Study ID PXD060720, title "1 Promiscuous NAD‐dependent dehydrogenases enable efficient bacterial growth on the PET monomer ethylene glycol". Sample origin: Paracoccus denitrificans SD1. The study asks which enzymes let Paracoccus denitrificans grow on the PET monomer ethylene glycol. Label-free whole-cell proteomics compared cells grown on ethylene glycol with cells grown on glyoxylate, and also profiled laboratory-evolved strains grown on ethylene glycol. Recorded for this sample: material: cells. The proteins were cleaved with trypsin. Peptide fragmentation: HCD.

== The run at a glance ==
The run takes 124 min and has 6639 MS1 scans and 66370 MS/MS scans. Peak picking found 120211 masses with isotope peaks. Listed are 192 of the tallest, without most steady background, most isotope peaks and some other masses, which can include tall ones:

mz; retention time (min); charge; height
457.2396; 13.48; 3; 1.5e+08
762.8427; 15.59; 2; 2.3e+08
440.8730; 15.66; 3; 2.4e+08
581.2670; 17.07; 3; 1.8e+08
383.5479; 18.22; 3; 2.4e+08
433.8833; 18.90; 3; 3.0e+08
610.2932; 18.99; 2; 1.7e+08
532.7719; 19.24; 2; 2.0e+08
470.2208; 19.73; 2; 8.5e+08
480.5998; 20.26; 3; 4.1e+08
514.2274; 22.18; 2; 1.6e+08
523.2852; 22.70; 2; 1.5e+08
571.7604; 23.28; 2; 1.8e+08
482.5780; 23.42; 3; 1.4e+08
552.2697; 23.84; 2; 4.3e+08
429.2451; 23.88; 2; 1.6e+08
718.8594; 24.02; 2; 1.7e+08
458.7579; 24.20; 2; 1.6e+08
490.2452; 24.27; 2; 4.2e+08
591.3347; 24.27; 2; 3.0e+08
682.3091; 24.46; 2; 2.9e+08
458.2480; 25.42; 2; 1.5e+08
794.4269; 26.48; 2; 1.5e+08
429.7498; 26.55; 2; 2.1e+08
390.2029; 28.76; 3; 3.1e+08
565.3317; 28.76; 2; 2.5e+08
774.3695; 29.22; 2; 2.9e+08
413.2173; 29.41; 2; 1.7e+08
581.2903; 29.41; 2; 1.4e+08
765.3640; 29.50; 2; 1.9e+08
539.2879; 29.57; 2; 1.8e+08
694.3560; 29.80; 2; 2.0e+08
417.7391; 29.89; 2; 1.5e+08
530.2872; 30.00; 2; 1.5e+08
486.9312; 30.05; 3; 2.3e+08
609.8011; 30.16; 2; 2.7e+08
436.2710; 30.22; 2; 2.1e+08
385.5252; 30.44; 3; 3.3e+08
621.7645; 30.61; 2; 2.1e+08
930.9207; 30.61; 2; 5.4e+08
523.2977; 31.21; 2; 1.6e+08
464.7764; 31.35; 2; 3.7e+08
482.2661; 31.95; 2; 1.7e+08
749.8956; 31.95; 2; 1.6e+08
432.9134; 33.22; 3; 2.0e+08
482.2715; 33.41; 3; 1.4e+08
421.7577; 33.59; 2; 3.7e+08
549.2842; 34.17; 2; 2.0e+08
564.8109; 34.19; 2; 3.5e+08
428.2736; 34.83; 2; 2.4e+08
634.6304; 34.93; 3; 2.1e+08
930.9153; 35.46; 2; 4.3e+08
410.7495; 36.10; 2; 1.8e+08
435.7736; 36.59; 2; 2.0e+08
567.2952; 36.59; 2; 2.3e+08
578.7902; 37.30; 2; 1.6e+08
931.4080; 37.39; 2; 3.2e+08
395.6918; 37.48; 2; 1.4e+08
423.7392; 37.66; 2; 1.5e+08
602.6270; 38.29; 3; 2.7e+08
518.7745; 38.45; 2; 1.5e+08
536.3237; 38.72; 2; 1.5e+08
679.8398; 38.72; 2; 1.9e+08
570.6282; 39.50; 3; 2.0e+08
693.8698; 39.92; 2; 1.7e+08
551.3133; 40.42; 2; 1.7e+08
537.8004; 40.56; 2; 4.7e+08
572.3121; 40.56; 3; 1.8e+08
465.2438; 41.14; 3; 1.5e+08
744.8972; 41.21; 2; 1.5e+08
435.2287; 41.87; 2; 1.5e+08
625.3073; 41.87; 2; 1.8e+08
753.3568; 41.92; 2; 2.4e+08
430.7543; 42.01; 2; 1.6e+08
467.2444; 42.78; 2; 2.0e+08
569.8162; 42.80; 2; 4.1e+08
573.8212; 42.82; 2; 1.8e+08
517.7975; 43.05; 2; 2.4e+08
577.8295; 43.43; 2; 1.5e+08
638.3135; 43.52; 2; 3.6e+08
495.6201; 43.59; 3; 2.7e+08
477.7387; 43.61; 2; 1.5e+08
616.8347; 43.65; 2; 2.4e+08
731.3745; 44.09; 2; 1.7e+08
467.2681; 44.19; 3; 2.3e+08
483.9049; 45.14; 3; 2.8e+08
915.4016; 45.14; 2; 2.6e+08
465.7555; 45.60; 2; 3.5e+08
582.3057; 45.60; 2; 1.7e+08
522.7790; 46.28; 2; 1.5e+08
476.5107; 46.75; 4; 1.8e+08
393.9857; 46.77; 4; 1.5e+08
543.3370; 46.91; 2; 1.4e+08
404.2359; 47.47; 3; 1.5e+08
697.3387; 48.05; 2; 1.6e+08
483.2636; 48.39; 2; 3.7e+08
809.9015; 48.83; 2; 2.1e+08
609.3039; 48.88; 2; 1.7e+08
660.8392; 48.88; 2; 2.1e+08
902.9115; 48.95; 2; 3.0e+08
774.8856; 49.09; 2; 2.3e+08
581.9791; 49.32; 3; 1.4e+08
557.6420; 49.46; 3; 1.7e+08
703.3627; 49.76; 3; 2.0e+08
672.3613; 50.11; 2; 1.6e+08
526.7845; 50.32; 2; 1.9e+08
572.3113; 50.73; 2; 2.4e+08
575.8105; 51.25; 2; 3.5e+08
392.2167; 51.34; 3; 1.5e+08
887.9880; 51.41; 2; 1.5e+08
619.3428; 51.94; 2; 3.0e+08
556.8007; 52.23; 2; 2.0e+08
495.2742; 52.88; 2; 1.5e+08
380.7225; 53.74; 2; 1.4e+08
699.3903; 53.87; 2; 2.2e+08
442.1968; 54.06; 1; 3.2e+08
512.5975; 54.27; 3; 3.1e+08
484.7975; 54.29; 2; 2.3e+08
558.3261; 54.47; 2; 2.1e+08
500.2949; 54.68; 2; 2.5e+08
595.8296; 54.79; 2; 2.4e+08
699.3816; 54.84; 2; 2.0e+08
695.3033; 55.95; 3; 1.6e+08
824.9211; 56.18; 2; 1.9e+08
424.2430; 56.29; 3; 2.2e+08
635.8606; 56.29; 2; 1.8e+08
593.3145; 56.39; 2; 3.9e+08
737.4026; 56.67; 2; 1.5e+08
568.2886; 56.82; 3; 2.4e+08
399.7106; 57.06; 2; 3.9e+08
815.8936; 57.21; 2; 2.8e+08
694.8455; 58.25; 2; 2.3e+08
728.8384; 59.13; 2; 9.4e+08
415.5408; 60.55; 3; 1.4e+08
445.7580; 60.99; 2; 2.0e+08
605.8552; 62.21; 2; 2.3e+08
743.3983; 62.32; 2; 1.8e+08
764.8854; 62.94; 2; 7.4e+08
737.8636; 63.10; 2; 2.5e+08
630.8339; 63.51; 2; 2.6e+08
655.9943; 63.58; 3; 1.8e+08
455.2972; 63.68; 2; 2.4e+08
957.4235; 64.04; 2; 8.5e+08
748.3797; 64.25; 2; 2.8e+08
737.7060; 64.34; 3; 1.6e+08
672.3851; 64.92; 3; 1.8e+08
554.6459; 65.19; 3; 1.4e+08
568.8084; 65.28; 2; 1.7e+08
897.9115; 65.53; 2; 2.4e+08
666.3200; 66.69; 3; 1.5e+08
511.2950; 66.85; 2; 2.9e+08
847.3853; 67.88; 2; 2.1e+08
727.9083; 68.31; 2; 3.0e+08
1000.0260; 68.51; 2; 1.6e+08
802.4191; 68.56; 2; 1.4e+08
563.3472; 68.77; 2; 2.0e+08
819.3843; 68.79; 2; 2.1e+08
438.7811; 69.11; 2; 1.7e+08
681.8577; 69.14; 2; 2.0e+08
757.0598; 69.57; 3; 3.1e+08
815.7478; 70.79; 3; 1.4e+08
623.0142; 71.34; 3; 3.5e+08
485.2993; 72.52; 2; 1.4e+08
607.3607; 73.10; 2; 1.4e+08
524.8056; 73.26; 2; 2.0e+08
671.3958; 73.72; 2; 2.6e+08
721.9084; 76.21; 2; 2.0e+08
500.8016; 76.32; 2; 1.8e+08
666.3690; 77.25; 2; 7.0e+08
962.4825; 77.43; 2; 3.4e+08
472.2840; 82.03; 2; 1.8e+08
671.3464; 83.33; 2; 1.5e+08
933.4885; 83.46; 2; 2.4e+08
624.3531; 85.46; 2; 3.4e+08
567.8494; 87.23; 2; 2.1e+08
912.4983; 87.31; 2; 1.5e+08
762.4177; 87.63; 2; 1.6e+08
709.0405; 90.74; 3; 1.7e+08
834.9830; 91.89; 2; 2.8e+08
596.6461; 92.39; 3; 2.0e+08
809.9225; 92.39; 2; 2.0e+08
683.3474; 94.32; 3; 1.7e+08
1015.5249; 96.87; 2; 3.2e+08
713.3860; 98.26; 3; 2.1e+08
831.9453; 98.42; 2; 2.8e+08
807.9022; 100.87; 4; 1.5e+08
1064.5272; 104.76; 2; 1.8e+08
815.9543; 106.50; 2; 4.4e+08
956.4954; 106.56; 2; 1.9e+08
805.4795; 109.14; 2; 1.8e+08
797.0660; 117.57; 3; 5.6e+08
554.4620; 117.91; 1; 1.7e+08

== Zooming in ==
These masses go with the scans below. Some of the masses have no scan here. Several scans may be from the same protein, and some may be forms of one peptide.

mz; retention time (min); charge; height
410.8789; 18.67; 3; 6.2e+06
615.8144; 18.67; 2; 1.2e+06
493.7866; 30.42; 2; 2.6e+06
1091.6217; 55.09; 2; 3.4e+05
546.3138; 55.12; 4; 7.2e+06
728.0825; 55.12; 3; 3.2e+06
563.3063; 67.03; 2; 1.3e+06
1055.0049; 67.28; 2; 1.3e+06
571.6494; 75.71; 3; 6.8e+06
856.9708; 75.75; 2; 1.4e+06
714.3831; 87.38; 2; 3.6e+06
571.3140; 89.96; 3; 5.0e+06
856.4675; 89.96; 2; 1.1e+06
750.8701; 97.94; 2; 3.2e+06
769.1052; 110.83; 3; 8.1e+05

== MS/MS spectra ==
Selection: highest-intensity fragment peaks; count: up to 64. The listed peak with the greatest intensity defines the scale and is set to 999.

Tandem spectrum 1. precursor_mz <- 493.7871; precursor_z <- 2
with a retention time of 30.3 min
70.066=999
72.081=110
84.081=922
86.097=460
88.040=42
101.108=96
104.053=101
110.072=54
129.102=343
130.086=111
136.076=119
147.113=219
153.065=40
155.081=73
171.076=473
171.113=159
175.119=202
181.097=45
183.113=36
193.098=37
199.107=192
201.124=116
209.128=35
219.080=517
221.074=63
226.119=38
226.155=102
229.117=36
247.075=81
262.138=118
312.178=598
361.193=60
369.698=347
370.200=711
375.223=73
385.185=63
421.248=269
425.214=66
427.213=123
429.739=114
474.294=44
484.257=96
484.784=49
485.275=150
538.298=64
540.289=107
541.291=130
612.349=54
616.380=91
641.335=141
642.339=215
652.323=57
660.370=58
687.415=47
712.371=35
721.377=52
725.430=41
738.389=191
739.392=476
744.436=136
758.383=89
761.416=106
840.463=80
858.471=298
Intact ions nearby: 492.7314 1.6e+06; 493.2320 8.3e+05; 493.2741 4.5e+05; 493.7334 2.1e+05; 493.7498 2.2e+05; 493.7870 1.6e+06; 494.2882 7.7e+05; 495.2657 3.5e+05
Ranking:
1. KPTWVIDK | 99%
From: RNA methyltransferase, TrmH family, group 3 (Pden_3826, A1B8P8)
Assignments: immonium P 70.066, immonium K-NH3 84.081, immonium L/I 86.097, y1-H2O 129.102, y7 858.471, y1 147.113, parent-NH3 2+ 485.275, y2 262.138, y7 2+ 429.739, y1-NH3 130.086, immonium V 72.081, y6 761.416, b2 226.155, a1 101.108, internal PTWV 484.257, b7 840.463, y3 375.223, internal PTW 385.185, y5 660.370, b5 612.349, parent-H2O 2+ 484.784, y4 474.294, immonium D 88.040, b6 725.430, b2-NH3 209.128

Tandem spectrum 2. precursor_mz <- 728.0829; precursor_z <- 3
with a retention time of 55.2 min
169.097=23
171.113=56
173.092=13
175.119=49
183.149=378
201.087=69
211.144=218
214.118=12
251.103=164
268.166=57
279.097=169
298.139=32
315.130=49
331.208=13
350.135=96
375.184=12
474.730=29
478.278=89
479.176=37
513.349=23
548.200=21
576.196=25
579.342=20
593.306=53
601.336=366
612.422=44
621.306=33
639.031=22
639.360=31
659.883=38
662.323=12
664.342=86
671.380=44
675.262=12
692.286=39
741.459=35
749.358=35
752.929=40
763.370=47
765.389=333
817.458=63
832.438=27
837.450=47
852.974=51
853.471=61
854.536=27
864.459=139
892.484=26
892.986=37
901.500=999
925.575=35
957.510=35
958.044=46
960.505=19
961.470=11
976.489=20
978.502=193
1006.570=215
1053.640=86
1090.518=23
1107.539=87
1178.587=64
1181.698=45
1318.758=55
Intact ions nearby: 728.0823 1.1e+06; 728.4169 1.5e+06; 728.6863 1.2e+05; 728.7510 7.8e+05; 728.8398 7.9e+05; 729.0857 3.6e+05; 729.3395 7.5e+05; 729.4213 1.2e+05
Ranking:
1. AVPLPAESVHQGAALEVRPLK | 99%
From: RNA methyltransferase, TrmH family, group 3 (Pden_3826, A1B8P8)
Assignments: y17 2+ 901.500, y19 2+ 1006.570, y10 1053.640, y15 2+ 817.458, y16 2+ isotope 853.471, b3 268.166, b2 171.113, y12 1318.758, y16 2+ 852.974, y18 2+ 958.044, y11 1181.698, y5 612.422, y19 3+ 671.380, y14 2+ 752.929, y12 2+ 659.883, y17-NH3 2+ 892.986, y6 741.459, y8 925.575, internal PAE 298.139, y7 854.536, y17-H2O 2+ 892.484, y4 513.349, y18 3+ 639.031

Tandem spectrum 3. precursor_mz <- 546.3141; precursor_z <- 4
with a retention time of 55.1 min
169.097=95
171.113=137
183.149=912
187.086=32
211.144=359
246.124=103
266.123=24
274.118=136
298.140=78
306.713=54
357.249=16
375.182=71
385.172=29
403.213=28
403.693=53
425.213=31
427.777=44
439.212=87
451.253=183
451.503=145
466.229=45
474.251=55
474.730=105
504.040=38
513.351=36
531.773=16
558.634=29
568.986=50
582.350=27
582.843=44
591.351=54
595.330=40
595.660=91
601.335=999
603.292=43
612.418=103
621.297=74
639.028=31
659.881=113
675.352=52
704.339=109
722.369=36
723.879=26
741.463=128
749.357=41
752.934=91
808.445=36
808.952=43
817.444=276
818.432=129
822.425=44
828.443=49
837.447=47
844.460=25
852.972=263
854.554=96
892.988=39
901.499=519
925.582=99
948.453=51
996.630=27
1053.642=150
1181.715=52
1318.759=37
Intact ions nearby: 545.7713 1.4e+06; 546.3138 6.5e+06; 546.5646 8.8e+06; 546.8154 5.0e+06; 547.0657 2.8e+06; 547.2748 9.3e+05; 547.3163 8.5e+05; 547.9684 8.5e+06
The same neutral mass as scan 2, in a different charge state and at about the same time. Shared peaks include scan 2's y8, y10, y12, y12 2+, y14 2+, y16 2+, y17 2+ and y18 3+.
Ranking:
1. AVPLPAESVHQGAALEVRPLK | 99%
From: RNA methyltransferase, TrmH family, group 3 (Pden_3826, A1B8P8)
Assignments: y17 3+ 601.335, internal PL-CO 183.149, y17 2+ 901.499, internal PL 211.144, y16 2+ 852.972, y10 1053.642, b2 171.113, y6 741.463, y12 2+ 659.881, y5 612.418, y8 925.582, y7 854.554, internal PA 169.097, y14 2+ 752.934, internal PAE 298.140, internal PAESVH 621.297, y11 2+ 591.351, y5 2+ 306.713, y16 3+ 568.986, y11-NH3 2+ 582.843, y7 2+ 427.777, y15-H2O 2+ isotope 808.952, y17-NH3 2+ 892.988, y12 1318.759, y15-H2O 2+ 808.445, y4 513.351, y18 3+ 639.028, internal PAES 385.172, y11-H2O 2+ 582.350, y16-NH3 2+ 844.460, internal HQ 266.123, y3 357.249

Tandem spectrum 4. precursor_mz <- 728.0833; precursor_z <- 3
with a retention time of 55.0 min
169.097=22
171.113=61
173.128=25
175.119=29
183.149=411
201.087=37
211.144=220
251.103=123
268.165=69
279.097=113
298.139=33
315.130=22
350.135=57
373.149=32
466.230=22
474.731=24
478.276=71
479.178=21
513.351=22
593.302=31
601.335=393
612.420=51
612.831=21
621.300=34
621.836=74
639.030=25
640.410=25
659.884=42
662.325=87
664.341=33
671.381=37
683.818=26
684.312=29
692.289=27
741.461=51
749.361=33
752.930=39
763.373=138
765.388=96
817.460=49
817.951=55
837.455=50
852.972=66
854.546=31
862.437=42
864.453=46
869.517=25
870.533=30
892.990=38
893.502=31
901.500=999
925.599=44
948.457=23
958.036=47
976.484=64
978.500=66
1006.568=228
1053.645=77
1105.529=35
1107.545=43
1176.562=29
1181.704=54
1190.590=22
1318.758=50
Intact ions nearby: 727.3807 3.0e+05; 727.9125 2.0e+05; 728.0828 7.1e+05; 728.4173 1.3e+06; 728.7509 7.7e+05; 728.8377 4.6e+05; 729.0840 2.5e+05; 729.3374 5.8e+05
The same neutral mass as scan 3, in a different charge state and at about the same time. Shared peaks include that scan's y7, y10, y12, y12 2+, y14 2+, y16 2+, y17 2+ and y18 3+.
Ranking:
1. AVPLPAESVHQGAALEVRPLK | 99%
From: RNA methyltransferase, TrmH family, group 3 (Pden_3826, A1B8P8)
Assignments: y17 2+ 901.500, internal PL-CO 183.149, y19 2+ 1006.568, internal PL 211.144, y10 1053.645, b3 268.165, y16 2+ 852.972, b2 171.113, y11 1181.704, y6 741.461, y5 612.420, y12 1318.758, y15 2+ 817.460, y18 2+ 958.036, y12 2+ 659.884, y14 2+ 752.930, y17-NH3 2+ 892.990, y19 3+ 671.381, internal AE 201.087, internal PAESVH 621.300, internal PAE 298.139, y7 854.546, y18 3+ 639.030, y4 513.351, internal PA 169.097

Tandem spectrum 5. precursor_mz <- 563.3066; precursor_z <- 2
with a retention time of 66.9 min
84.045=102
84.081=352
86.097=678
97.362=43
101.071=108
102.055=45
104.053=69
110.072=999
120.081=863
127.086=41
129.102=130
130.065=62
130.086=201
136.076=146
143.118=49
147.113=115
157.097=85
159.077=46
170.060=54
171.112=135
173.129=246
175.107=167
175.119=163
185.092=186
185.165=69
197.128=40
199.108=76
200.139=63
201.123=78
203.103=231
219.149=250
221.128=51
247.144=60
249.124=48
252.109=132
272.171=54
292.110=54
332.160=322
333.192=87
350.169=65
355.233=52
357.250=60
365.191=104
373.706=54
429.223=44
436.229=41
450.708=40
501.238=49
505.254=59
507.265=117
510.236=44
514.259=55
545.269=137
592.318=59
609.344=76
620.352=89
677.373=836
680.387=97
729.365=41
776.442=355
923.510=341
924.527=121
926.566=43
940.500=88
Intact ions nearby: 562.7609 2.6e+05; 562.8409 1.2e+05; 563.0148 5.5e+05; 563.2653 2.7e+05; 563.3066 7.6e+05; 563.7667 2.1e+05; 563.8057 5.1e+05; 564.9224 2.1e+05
Ranking:
1. TTFVGLANFR | 99%
From: sn-glycerol-3-phosphate transport system permease protein UgpA (Pden_4189, A1B9Q9)
Assignments: immonium F 120.081, y6 677.373, immonium L/I 86.097, y7 776.442, y8 923.510, b3-H2O 332.160, internal FV-CO 219.149, b2 203.103, b2-H2O 185.092, a2 175.107, y1 175.119, internal GL 171.112, internal VG-CO 129.102, y4 507.265, y5 620.352, internal VG 157.097, b3 350.169, internal FV 247.144, internal TF-CO 221.128, internal GL-CO 143.118, internal TF 249.124, y3 436.229

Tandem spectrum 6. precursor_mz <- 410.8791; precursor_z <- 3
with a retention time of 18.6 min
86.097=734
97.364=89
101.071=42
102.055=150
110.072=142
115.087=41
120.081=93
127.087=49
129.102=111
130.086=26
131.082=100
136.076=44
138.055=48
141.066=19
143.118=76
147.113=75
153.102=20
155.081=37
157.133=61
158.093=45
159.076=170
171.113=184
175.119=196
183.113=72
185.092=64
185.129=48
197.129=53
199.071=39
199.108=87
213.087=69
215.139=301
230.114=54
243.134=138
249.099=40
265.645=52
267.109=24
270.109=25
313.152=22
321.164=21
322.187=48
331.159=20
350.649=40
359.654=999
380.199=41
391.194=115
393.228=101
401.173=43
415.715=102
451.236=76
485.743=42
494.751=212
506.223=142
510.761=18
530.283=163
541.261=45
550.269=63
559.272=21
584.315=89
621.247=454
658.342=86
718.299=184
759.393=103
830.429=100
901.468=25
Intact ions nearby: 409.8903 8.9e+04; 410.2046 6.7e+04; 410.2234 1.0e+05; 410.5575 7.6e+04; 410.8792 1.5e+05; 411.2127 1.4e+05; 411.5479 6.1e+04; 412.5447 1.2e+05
Ranking:
1. LESAATQHAFR | 99%
From: DUF3422 domain-containing protein (Pden_4042, A1B9B4)
Assignments: immonium L/I 86.097, a2 215.139, y9 2+ 494.751, y1 175.119, internal SA 159.076, y4 530.283, immonium E 102.055, immonium H 110.072, b2 243.134, y6 759.393, y7 2+ 415.715, y3 393.228, y7 830.429, internal SA-CO 131.082, immonium F 120.081, y5 658.342, y8 2+ 451.236, y10-H2O 2+ 550.269, internal TQ 230.114, y4 2+ 265.645, y2 322.187, y1-NH3 158.093, immonium Q 101.071, y9-H2O 2+ 485.743, y6 2+ 380.199, y8 901.468, y5-NH3 2+ 321.164, y10 2+ 559.272, internal SAAT 331.159, internal SA-H2O 141.066

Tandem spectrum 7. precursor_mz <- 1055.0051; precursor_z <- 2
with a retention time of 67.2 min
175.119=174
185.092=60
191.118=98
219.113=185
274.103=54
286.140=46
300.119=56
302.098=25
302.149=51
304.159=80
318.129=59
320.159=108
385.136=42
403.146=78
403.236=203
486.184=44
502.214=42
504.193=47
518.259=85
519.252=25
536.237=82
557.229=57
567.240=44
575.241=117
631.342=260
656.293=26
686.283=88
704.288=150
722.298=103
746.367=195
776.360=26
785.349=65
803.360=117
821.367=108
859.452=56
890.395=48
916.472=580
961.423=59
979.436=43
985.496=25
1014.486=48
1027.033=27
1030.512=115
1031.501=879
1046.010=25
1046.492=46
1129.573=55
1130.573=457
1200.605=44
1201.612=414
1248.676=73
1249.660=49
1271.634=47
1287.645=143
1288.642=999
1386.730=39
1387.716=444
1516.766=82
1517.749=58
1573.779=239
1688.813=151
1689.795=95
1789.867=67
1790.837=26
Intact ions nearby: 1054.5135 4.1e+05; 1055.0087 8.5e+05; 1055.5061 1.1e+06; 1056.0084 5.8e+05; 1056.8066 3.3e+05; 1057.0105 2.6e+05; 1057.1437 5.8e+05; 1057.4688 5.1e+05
Ranking: no reliable match

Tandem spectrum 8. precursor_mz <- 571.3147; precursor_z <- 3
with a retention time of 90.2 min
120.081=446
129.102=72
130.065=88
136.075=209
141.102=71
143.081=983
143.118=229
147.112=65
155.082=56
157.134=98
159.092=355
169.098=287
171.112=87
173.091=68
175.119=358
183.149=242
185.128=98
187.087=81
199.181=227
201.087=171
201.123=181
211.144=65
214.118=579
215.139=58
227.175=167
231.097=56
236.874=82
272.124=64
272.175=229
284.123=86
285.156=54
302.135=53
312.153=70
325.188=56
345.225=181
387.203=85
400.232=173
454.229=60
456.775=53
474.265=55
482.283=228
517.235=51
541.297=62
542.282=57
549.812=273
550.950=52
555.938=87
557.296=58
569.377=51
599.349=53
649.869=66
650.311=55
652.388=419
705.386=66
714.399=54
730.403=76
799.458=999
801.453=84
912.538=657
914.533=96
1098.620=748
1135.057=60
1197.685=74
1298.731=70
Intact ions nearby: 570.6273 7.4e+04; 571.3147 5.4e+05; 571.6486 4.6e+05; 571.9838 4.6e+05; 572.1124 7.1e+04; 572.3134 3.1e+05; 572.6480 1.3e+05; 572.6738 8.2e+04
Ranking:
1. AAAAETVWLFGLHAVR | 99%
From: RNA methyltransferase, TrmH family, group 3 (Pden_3826, A1B8P8)
Assignments: y7 799.458, b2 143.081, y9 1098.620, y8 912.538, b3 214.118, immonium F 120.081, y6 652.388, y1 175.119, immonium W 159.092, y9 2+ 549.812, internal GL-CO 143.118, y4 482.283, y3 345.225, internal TV 201.123, y7 2+ 400.232, internal AE 201.087, internal GL 171.112, internal AET-H2O 284.123, internal TVW 387.203, y10 1197.685, y11 1298.731, internal AE-CO 173.091, y12-H2O 2+ 705.386, y11 2+ 649.869, internal AAE 272.124, y9-NH3 2+ 541.297, internal ET 231.097, b4 285.156, y12 2+ 714.399, internal AET 302.135, y8 2+ 456.775, y10 2+ 599.349

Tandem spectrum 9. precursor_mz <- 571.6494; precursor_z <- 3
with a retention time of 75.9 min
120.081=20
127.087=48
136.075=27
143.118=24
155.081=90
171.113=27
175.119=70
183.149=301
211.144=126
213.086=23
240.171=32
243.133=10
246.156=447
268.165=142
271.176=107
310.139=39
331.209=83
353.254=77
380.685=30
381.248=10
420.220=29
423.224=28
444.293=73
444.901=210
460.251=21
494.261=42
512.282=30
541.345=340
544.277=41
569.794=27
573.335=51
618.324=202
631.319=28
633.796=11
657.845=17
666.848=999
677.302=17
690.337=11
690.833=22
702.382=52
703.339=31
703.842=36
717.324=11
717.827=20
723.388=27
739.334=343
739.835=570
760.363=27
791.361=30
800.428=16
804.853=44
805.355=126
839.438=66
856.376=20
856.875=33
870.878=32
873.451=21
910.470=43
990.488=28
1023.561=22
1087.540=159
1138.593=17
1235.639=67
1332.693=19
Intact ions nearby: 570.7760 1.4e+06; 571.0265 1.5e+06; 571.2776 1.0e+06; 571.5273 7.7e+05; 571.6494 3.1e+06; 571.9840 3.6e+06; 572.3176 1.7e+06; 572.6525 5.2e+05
Ranking:
1. LGPLPPDLAHEIVDAR | 99%
From: RNA methyltransferase, TrmH family, group 3 (Pden_3826, A1B8P8)
Assignments: y12 2+ 666.848, y2 246.156, internal PL-CO 183.149, y11 2+ 618.324, b3 268.165, internal PL 211.144, internal GP 155.081, a4 353.254, y1 175.119, y11 1235.639, y7 839.438, y6 702.382, y5 573.335, internal GP-CO 127.087, y8 910.470, internal PPDLA 494.261, internal PPD 310.139, a3 240.171, y9 2+ 512.282, y7 2+ 420.220, internal LPPD 423.224, internal PPDLAH 631.319, y13 2+ 723.388, y10 2+ 569.794, b2 171.113, a2 143.118, internal PD 213.086, y9 1023.561, y4 460.251, y12 1332.693, y12-H2O 2+ 657.845, y10 1138.593, y15 2+ 800.428, b4 381.248, internal EI 243.133

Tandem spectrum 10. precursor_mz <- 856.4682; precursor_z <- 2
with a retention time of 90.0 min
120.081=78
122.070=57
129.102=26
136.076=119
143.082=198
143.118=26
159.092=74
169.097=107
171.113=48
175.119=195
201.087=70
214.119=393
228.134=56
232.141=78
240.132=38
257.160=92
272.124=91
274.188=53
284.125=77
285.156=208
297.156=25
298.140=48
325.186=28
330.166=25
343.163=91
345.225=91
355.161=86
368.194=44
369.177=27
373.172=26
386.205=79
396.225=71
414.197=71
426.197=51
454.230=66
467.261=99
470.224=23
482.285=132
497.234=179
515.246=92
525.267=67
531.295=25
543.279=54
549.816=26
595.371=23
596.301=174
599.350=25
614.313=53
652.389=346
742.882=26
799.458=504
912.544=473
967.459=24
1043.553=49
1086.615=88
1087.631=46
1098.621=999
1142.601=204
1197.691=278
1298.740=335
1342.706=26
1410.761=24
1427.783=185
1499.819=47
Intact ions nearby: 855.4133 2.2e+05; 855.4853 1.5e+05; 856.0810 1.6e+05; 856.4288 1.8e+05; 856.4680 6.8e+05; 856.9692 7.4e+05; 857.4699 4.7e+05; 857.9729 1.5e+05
Same neutral mass as scan 8, in a different charge state and at about the same time. Shared peaks include that scan's y6, y7, y8, y9, y9 2+, y10, y10 2+ and y11.
Ranking:
1. AAAAETVWLFGLHAVR | 99%
From: RNA methyltransferase, TrmH family, group 3 (Pden_3826, A1B8P8)
Assignments: y9 1098.621, y7 799.458, y8 912.544, b3 214.119, y6 652.389, y11 1298.740, y10 1197.691, b4 285.156, b2 143.082, y1 175.119, y12 1427.783, b6-H2O 497.234, b7-H2O 596.301, y4 482.285, b6 515.246, y2-NH3 257.160, internal AAAE 343.163, internal AAE 272.124, y3 345.225, a5 386.205, immonium F 120.081, immonium W 159.092, b5 414.197, internal AE 201.087, y2 274.188, b7 614.313, internal GL 171.113, internal GL-CO 143.118, internal AAET 373.172, y9 2+ 549.816, y10 2+ 599.350, internal ETV 330.166, y12-NH3 1410.761, y5 595.371

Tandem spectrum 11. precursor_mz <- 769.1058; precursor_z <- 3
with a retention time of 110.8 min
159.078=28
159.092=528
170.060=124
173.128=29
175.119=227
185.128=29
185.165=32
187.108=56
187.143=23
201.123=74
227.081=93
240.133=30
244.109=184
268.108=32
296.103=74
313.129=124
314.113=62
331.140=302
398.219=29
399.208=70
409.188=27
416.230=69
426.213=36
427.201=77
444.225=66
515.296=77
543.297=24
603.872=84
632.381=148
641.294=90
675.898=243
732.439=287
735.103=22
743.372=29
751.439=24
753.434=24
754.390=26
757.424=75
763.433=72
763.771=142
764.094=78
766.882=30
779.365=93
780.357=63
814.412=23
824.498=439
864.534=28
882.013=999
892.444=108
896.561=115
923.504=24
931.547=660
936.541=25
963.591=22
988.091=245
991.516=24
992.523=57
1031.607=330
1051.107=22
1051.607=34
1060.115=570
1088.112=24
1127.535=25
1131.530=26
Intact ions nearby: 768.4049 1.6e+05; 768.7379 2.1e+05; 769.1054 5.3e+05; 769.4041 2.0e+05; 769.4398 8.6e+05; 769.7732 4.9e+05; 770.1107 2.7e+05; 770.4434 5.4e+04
Ranking:
1. WGSLVDLALSGPGRPLLVALDR | 99%
From: RNA methyltransferase, TrmH family, group 3 (Pden_3826, A1B8P8)
Assignments: y17 2+ 882.013, y18 2+ 931.547, y21 2+ 1060.115, immonium W 159.092, y16 2+ 824.498, y20 2+ 1031.607, b3 331.140, y14 2+ 732.439, y19 2+ 988.091, y13 2+ 675.898, y1 175.119, b2 244.109, y12 2+ 632.381, parent-NH3 3+ isotope 763.771, b3-H2O 313.129, y8 896.561, y11 2+ 603.872, a5 515.296, internal SL 201.123, parent-NH3 3+ 763.433, a4 416.230, b4 444.225, b4-H2O 426.213, y21-NH3 2+ 1051.607, internal LA 185.128, internal SL-CO 173.128, b5 543.297, y21-H2O 2+ 1051.107

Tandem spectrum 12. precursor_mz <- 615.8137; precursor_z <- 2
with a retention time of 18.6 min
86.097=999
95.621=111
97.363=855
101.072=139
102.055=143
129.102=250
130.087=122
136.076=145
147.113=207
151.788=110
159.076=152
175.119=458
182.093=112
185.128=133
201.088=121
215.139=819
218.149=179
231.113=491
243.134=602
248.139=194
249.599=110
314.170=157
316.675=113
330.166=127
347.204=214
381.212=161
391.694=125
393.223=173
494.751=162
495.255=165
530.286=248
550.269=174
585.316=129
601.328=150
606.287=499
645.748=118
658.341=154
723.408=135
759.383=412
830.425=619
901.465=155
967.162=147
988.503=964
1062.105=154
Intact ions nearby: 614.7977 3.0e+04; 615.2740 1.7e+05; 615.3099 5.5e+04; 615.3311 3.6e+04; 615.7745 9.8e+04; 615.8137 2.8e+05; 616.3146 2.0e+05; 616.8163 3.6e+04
The same neutral mass as scan 6, in a different charge state and at about the same time. Recurring here: that scan's y1, y3, y4, y5, y6, y7, y8 and y9 2+.
Ranking:
1. LESAATQHAFR | 99%
From: DUF3422 domain-containing protein (Pden_4042, A1B9B4)
Assignments: immonium L/I 86.097, y9 988.503, a2 215.139, y7 830.425, b2 243.134, y1 175.119, y6 759.383, y4 530.286, y10-H2O 2+ 550.269, y3 393.223, y9 2+ isotope 495.255, y9 2+ 494.751, y8 901.465, y5 658.341, internal SA 159.076, immonium E 102.055, immonium Q 101.072, b3 330.166

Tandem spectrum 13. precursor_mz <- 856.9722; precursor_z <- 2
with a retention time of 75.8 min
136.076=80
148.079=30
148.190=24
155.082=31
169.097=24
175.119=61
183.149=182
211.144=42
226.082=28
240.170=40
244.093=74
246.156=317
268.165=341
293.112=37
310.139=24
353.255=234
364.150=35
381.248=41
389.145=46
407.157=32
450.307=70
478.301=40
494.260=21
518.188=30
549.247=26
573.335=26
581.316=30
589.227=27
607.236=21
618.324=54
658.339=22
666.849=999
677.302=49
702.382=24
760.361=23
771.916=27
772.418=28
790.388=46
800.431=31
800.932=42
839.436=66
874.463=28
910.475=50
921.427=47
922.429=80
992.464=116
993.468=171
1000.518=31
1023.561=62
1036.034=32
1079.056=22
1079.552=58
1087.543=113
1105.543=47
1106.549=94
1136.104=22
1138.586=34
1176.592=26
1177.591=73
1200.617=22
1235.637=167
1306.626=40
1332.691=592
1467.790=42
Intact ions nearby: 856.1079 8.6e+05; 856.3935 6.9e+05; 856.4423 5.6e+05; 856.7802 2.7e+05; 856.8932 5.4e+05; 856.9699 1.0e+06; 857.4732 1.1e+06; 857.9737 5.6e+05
The same neutral mass as scan 9, in a different charge state and at about the same time. Recurring here: that scan's y8, y9, y10, y11, y11 2+, y12, y12 2+ and y15 2+.
Ranking:
1. LGPLPPDLAHEIVDAR | 99%
From: RNA methyltransferase, TrmH family, group 3 (Pden_3826, A1B8P8)
Assignments: y12 2+ 666.849, y12 1332.691, b3 268.165, y2 246.156, a4 353.255, internal PL-CO 183.149, y11 1235.637, a5 450.307, y7 839.436, y9 1023.561, y1 175.119, y11 2+ 618.324, y8 910.475, b14 1467.790, y15 2+ isotope 800.932, internal PL 211.144, b4 381.248, b5 478.301, a3 240.170, y10 1138.586, y15 2+ 800.431, internal GP 155.082, y14 2+ isotope 772.418, y14 2+ 771.916, y5 573.335, y6 702.382, internal PPD 310.139, y12-NH3 2+ 658.339, internal PPDLA 494.260
Further peaks fit a co-eluting peptide: ENYEAIAMLQEMNR/2 at m/z 856.39, with b2 244.093, b3 407.157, y4 549.247, b5 607.236, y5 677.302, y6 790.388, y7 921.427, y8 992.464, y9 1105.543, y10 1176.592

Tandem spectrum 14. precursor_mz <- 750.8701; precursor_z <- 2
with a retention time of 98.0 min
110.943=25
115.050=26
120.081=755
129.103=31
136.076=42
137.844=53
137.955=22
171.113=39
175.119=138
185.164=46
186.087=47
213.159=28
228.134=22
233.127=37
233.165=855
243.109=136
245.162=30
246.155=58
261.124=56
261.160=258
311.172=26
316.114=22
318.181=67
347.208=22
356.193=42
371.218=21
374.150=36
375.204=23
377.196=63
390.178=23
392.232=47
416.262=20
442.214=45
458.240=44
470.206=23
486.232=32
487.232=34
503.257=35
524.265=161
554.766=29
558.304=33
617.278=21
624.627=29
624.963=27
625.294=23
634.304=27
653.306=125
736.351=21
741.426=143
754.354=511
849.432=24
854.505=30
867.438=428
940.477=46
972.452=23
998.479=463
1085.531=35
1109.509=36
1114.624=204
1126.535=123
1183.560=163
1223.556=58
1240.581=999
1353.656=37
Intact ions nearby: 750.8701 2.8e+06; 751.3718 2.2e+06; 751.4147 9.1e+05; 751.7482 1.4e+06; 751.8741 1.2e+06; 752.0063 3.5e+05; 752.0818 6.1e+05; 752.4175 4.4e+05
Ranking:
1. FLGGQMLTEFMAR | 99%
From: DUF3422 domain-containing protein (Pden_4042, A1B9B4)
Assignments: y11 1240.581, a2 233.165, immonium F 120.081, y6 754.354, y8 998.479, y7 867.438, b2 261.160, y10 1183.560, y4 524.265, y1 175.119, internal GGQ 243.109, y5 653.306, y9 1126.535, b3 318.181, y3 377.196, y2 246.155, y11-NH3 1223.556, internal GQ 186.087, internal LGGQ 356.193, internal LG 171.113, y12 1353.656, internal GGQM 374.150, y9-NH3 1109.509, b5 503.257, b5-NH3 486.232, y9-H2O 2+ 554.766, b6 634.304, internal GG 115.050, y7-H2O 849.432, b4 375.204, internal LGG 228.134, a4 347.208, b6-NH3 617.278, y6-H2O 736.351
Further peaks fit a co-eluting peptide: VILDGEAGQGVVPYLPLDQLR/3 at m/z 751.41, with b2 213.159, y3 416.262, y6 741.426, y7 854.505, b10 940.477, y9 1114.624

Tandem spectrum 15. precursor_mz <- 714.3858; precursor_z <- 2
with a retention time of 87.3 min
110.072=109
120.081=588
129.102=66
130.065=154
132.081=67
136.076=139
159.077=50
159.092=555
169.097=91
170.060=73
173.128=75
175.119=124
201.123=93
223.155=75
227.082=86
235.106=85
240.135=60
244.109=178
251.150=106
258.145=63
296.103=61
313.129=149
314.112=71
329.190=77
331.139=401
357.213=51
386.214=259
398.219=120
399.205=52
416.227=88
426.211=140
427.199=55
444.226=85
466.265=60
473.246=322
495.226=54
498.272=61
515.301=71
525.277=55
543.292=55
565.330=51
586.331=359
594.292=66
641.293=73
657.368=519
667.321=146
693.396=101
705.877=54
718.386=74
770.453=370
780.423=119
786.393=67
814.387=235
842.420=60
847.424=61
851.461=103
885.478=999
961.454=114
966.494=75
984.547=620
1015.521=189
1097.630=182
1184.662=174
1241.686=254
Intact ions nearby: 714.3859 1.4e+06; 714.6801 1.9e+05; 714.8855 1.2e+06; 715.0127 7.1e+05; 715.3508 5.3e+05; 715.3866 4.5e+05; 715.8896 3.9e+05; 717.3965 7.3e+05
Compared with scan 11, this peptide measures about 877.54 Da lighter. The peaks in common include scan 11's b2, b3, b4, b5 and y1.
Ranking:
1. WGSLVDLALSGPGR | 99%
From: RNA methyltransferase, TrmH family, group 3 (Pden_3826, A1B8P8)
Assignments: y9 885.478, y10 984.547, immonium W 159.092, y7 657.368, b3 331.139, y8 770.453, y6 586.331, y5 473.246, y4 386.214, y13 1241.686, y11 1097.630, b2 244.109, y12 1184.662, b3-H2O 313.129, b4-H2O 426.211, y1 175.119, internal SL 201.123, a4 416.227, b4 444.226, y3 329.190, internal SL-CO 173.128, a5 515.301, internal GSL 258.145, internal GSL-H2O 240.135, b5-H2O 525.277, b5 543.292, parent-NH3 2+ 705.877, internal GSLV 357.213

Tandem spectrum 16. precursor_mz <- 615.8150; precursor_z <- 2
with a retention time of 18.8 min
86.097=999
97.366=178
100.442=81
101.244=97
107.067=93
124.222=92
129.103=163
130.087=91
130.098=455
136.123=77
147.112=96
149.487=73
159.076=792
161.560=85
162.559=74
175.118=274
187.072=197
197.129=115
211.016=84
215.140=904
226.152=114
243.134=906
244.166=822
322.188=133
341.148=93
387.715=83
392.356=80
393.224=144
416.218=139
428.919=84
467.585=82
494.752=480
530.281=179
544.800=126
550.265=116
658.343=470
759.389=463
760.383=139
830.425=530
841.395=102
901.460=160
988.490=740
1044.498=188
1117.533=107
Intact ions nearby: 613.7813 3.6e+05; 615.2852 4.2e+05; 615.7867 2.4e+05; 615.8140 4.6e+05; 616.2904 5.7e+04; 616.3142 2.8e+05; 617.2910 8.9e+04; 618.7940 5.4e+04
The same neutral mass as scan 6, in a different charge state and at about the same time. Shared peaks include that scan's y2, y3, y4, y5, y6, y7, y8 and y9 2+.
Ranking:
1. LESAATQHAFR | 99%
From: DUF3422 domain-containing protein (Pden_4042, A1B9B4)
Assignments: immonium L/I 86.097, b2 243.134, a2 215.140, internal SA 159.076, y9 988.490, y7 830.425, y9 2+ 494.752, y5 658.343, y6 759.389, y1 175.118, y4 530.281, y8 901.460, y3 393.224, y2 322.188, y10-H2O 2+ 550.265, y10 1117.533

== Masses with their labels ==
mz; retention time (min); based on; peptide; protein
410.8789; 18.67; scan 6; LESAATQHAFR; DUF3422 domain-containing protein (A1B9B4)
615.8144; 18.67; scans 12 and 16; LESAATQHAFR; DUF3422 domain-containing protein (A1B9B4)
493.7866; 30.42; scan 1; KPTWVIDK; RNA methyltransferase, TrmH family, group 3 (A1B8P8)
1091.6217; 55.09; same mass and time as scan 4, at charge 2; AVPLPAESVHQGAALEVRPLK; RNA methyltransferase, TrmH family, group 3 (A1B8P8)
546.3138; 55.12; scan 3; AVPLPAESVHQGAALEVRPLK; RNA methyltransferase, TrmH family, group 3 (A1B8P8)
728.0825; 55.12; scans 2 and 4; AVPLPAESVHQGAALEVRPLK; RNA methyltransferase, TrmH family, group 3 (A1B8P8)
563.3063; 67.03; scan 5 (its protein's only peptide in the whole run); TTFVGLANFR; sn-glycerol-3-phosphate transport system permease protein UgpA (A1B9Q9) (rests on one peptide)
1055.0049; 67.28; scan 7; not assigned; -
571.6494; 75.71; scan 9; LGPLPPDLAHEIVDAR; RNA methyltransferase, TrmH family, group 3 (A1B8P8)
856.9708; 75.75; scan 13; LGPLPPDLAHEIVDAR; RNA methyltransferase, TrmH family, group 3 (A1B8P8)
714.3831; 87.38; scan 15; WGSLVDLALSGPGR; RNA methyltransferase, TrmH family, group 3 (A1B8P8)
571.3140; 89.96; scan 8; AAAAETVWLFGLHAVR; RNA methyltransferase, TrmH family, group 3 (A1B8P8)
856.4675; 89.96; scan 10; AAAAETVWLFGLHAVR; RNA methyltransferase, TrmH family, group 3 (A1B8P8)
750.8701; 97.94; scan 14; FLGGQMLTEFMAR; DUF3422 domain-containing protein (A1B9B4)
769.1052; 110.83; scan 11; WGSLVDLALSGPGRPLLVALDR; RNA methyltransferase, TrmH family, group 3 (A1B8P8)

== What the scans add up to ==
- Scans 1, 2, 3, 4, 8, 9, 10, 11, 13 and 15: 6 peptides of RNA methyltransferase, TrmH family, group 3 (Pden_3826, A1B8P8). These scans cover residues 10-17, 23-38, 61-76 and 81-123 of its 265 residues.
- Scans 6, 12, 14 and 16: 2 peptides of DUF3422 domain-containing protein (Pden_4042, A1B9B4). These scans cover residues 269-279 and 302-314 of its 439 residues.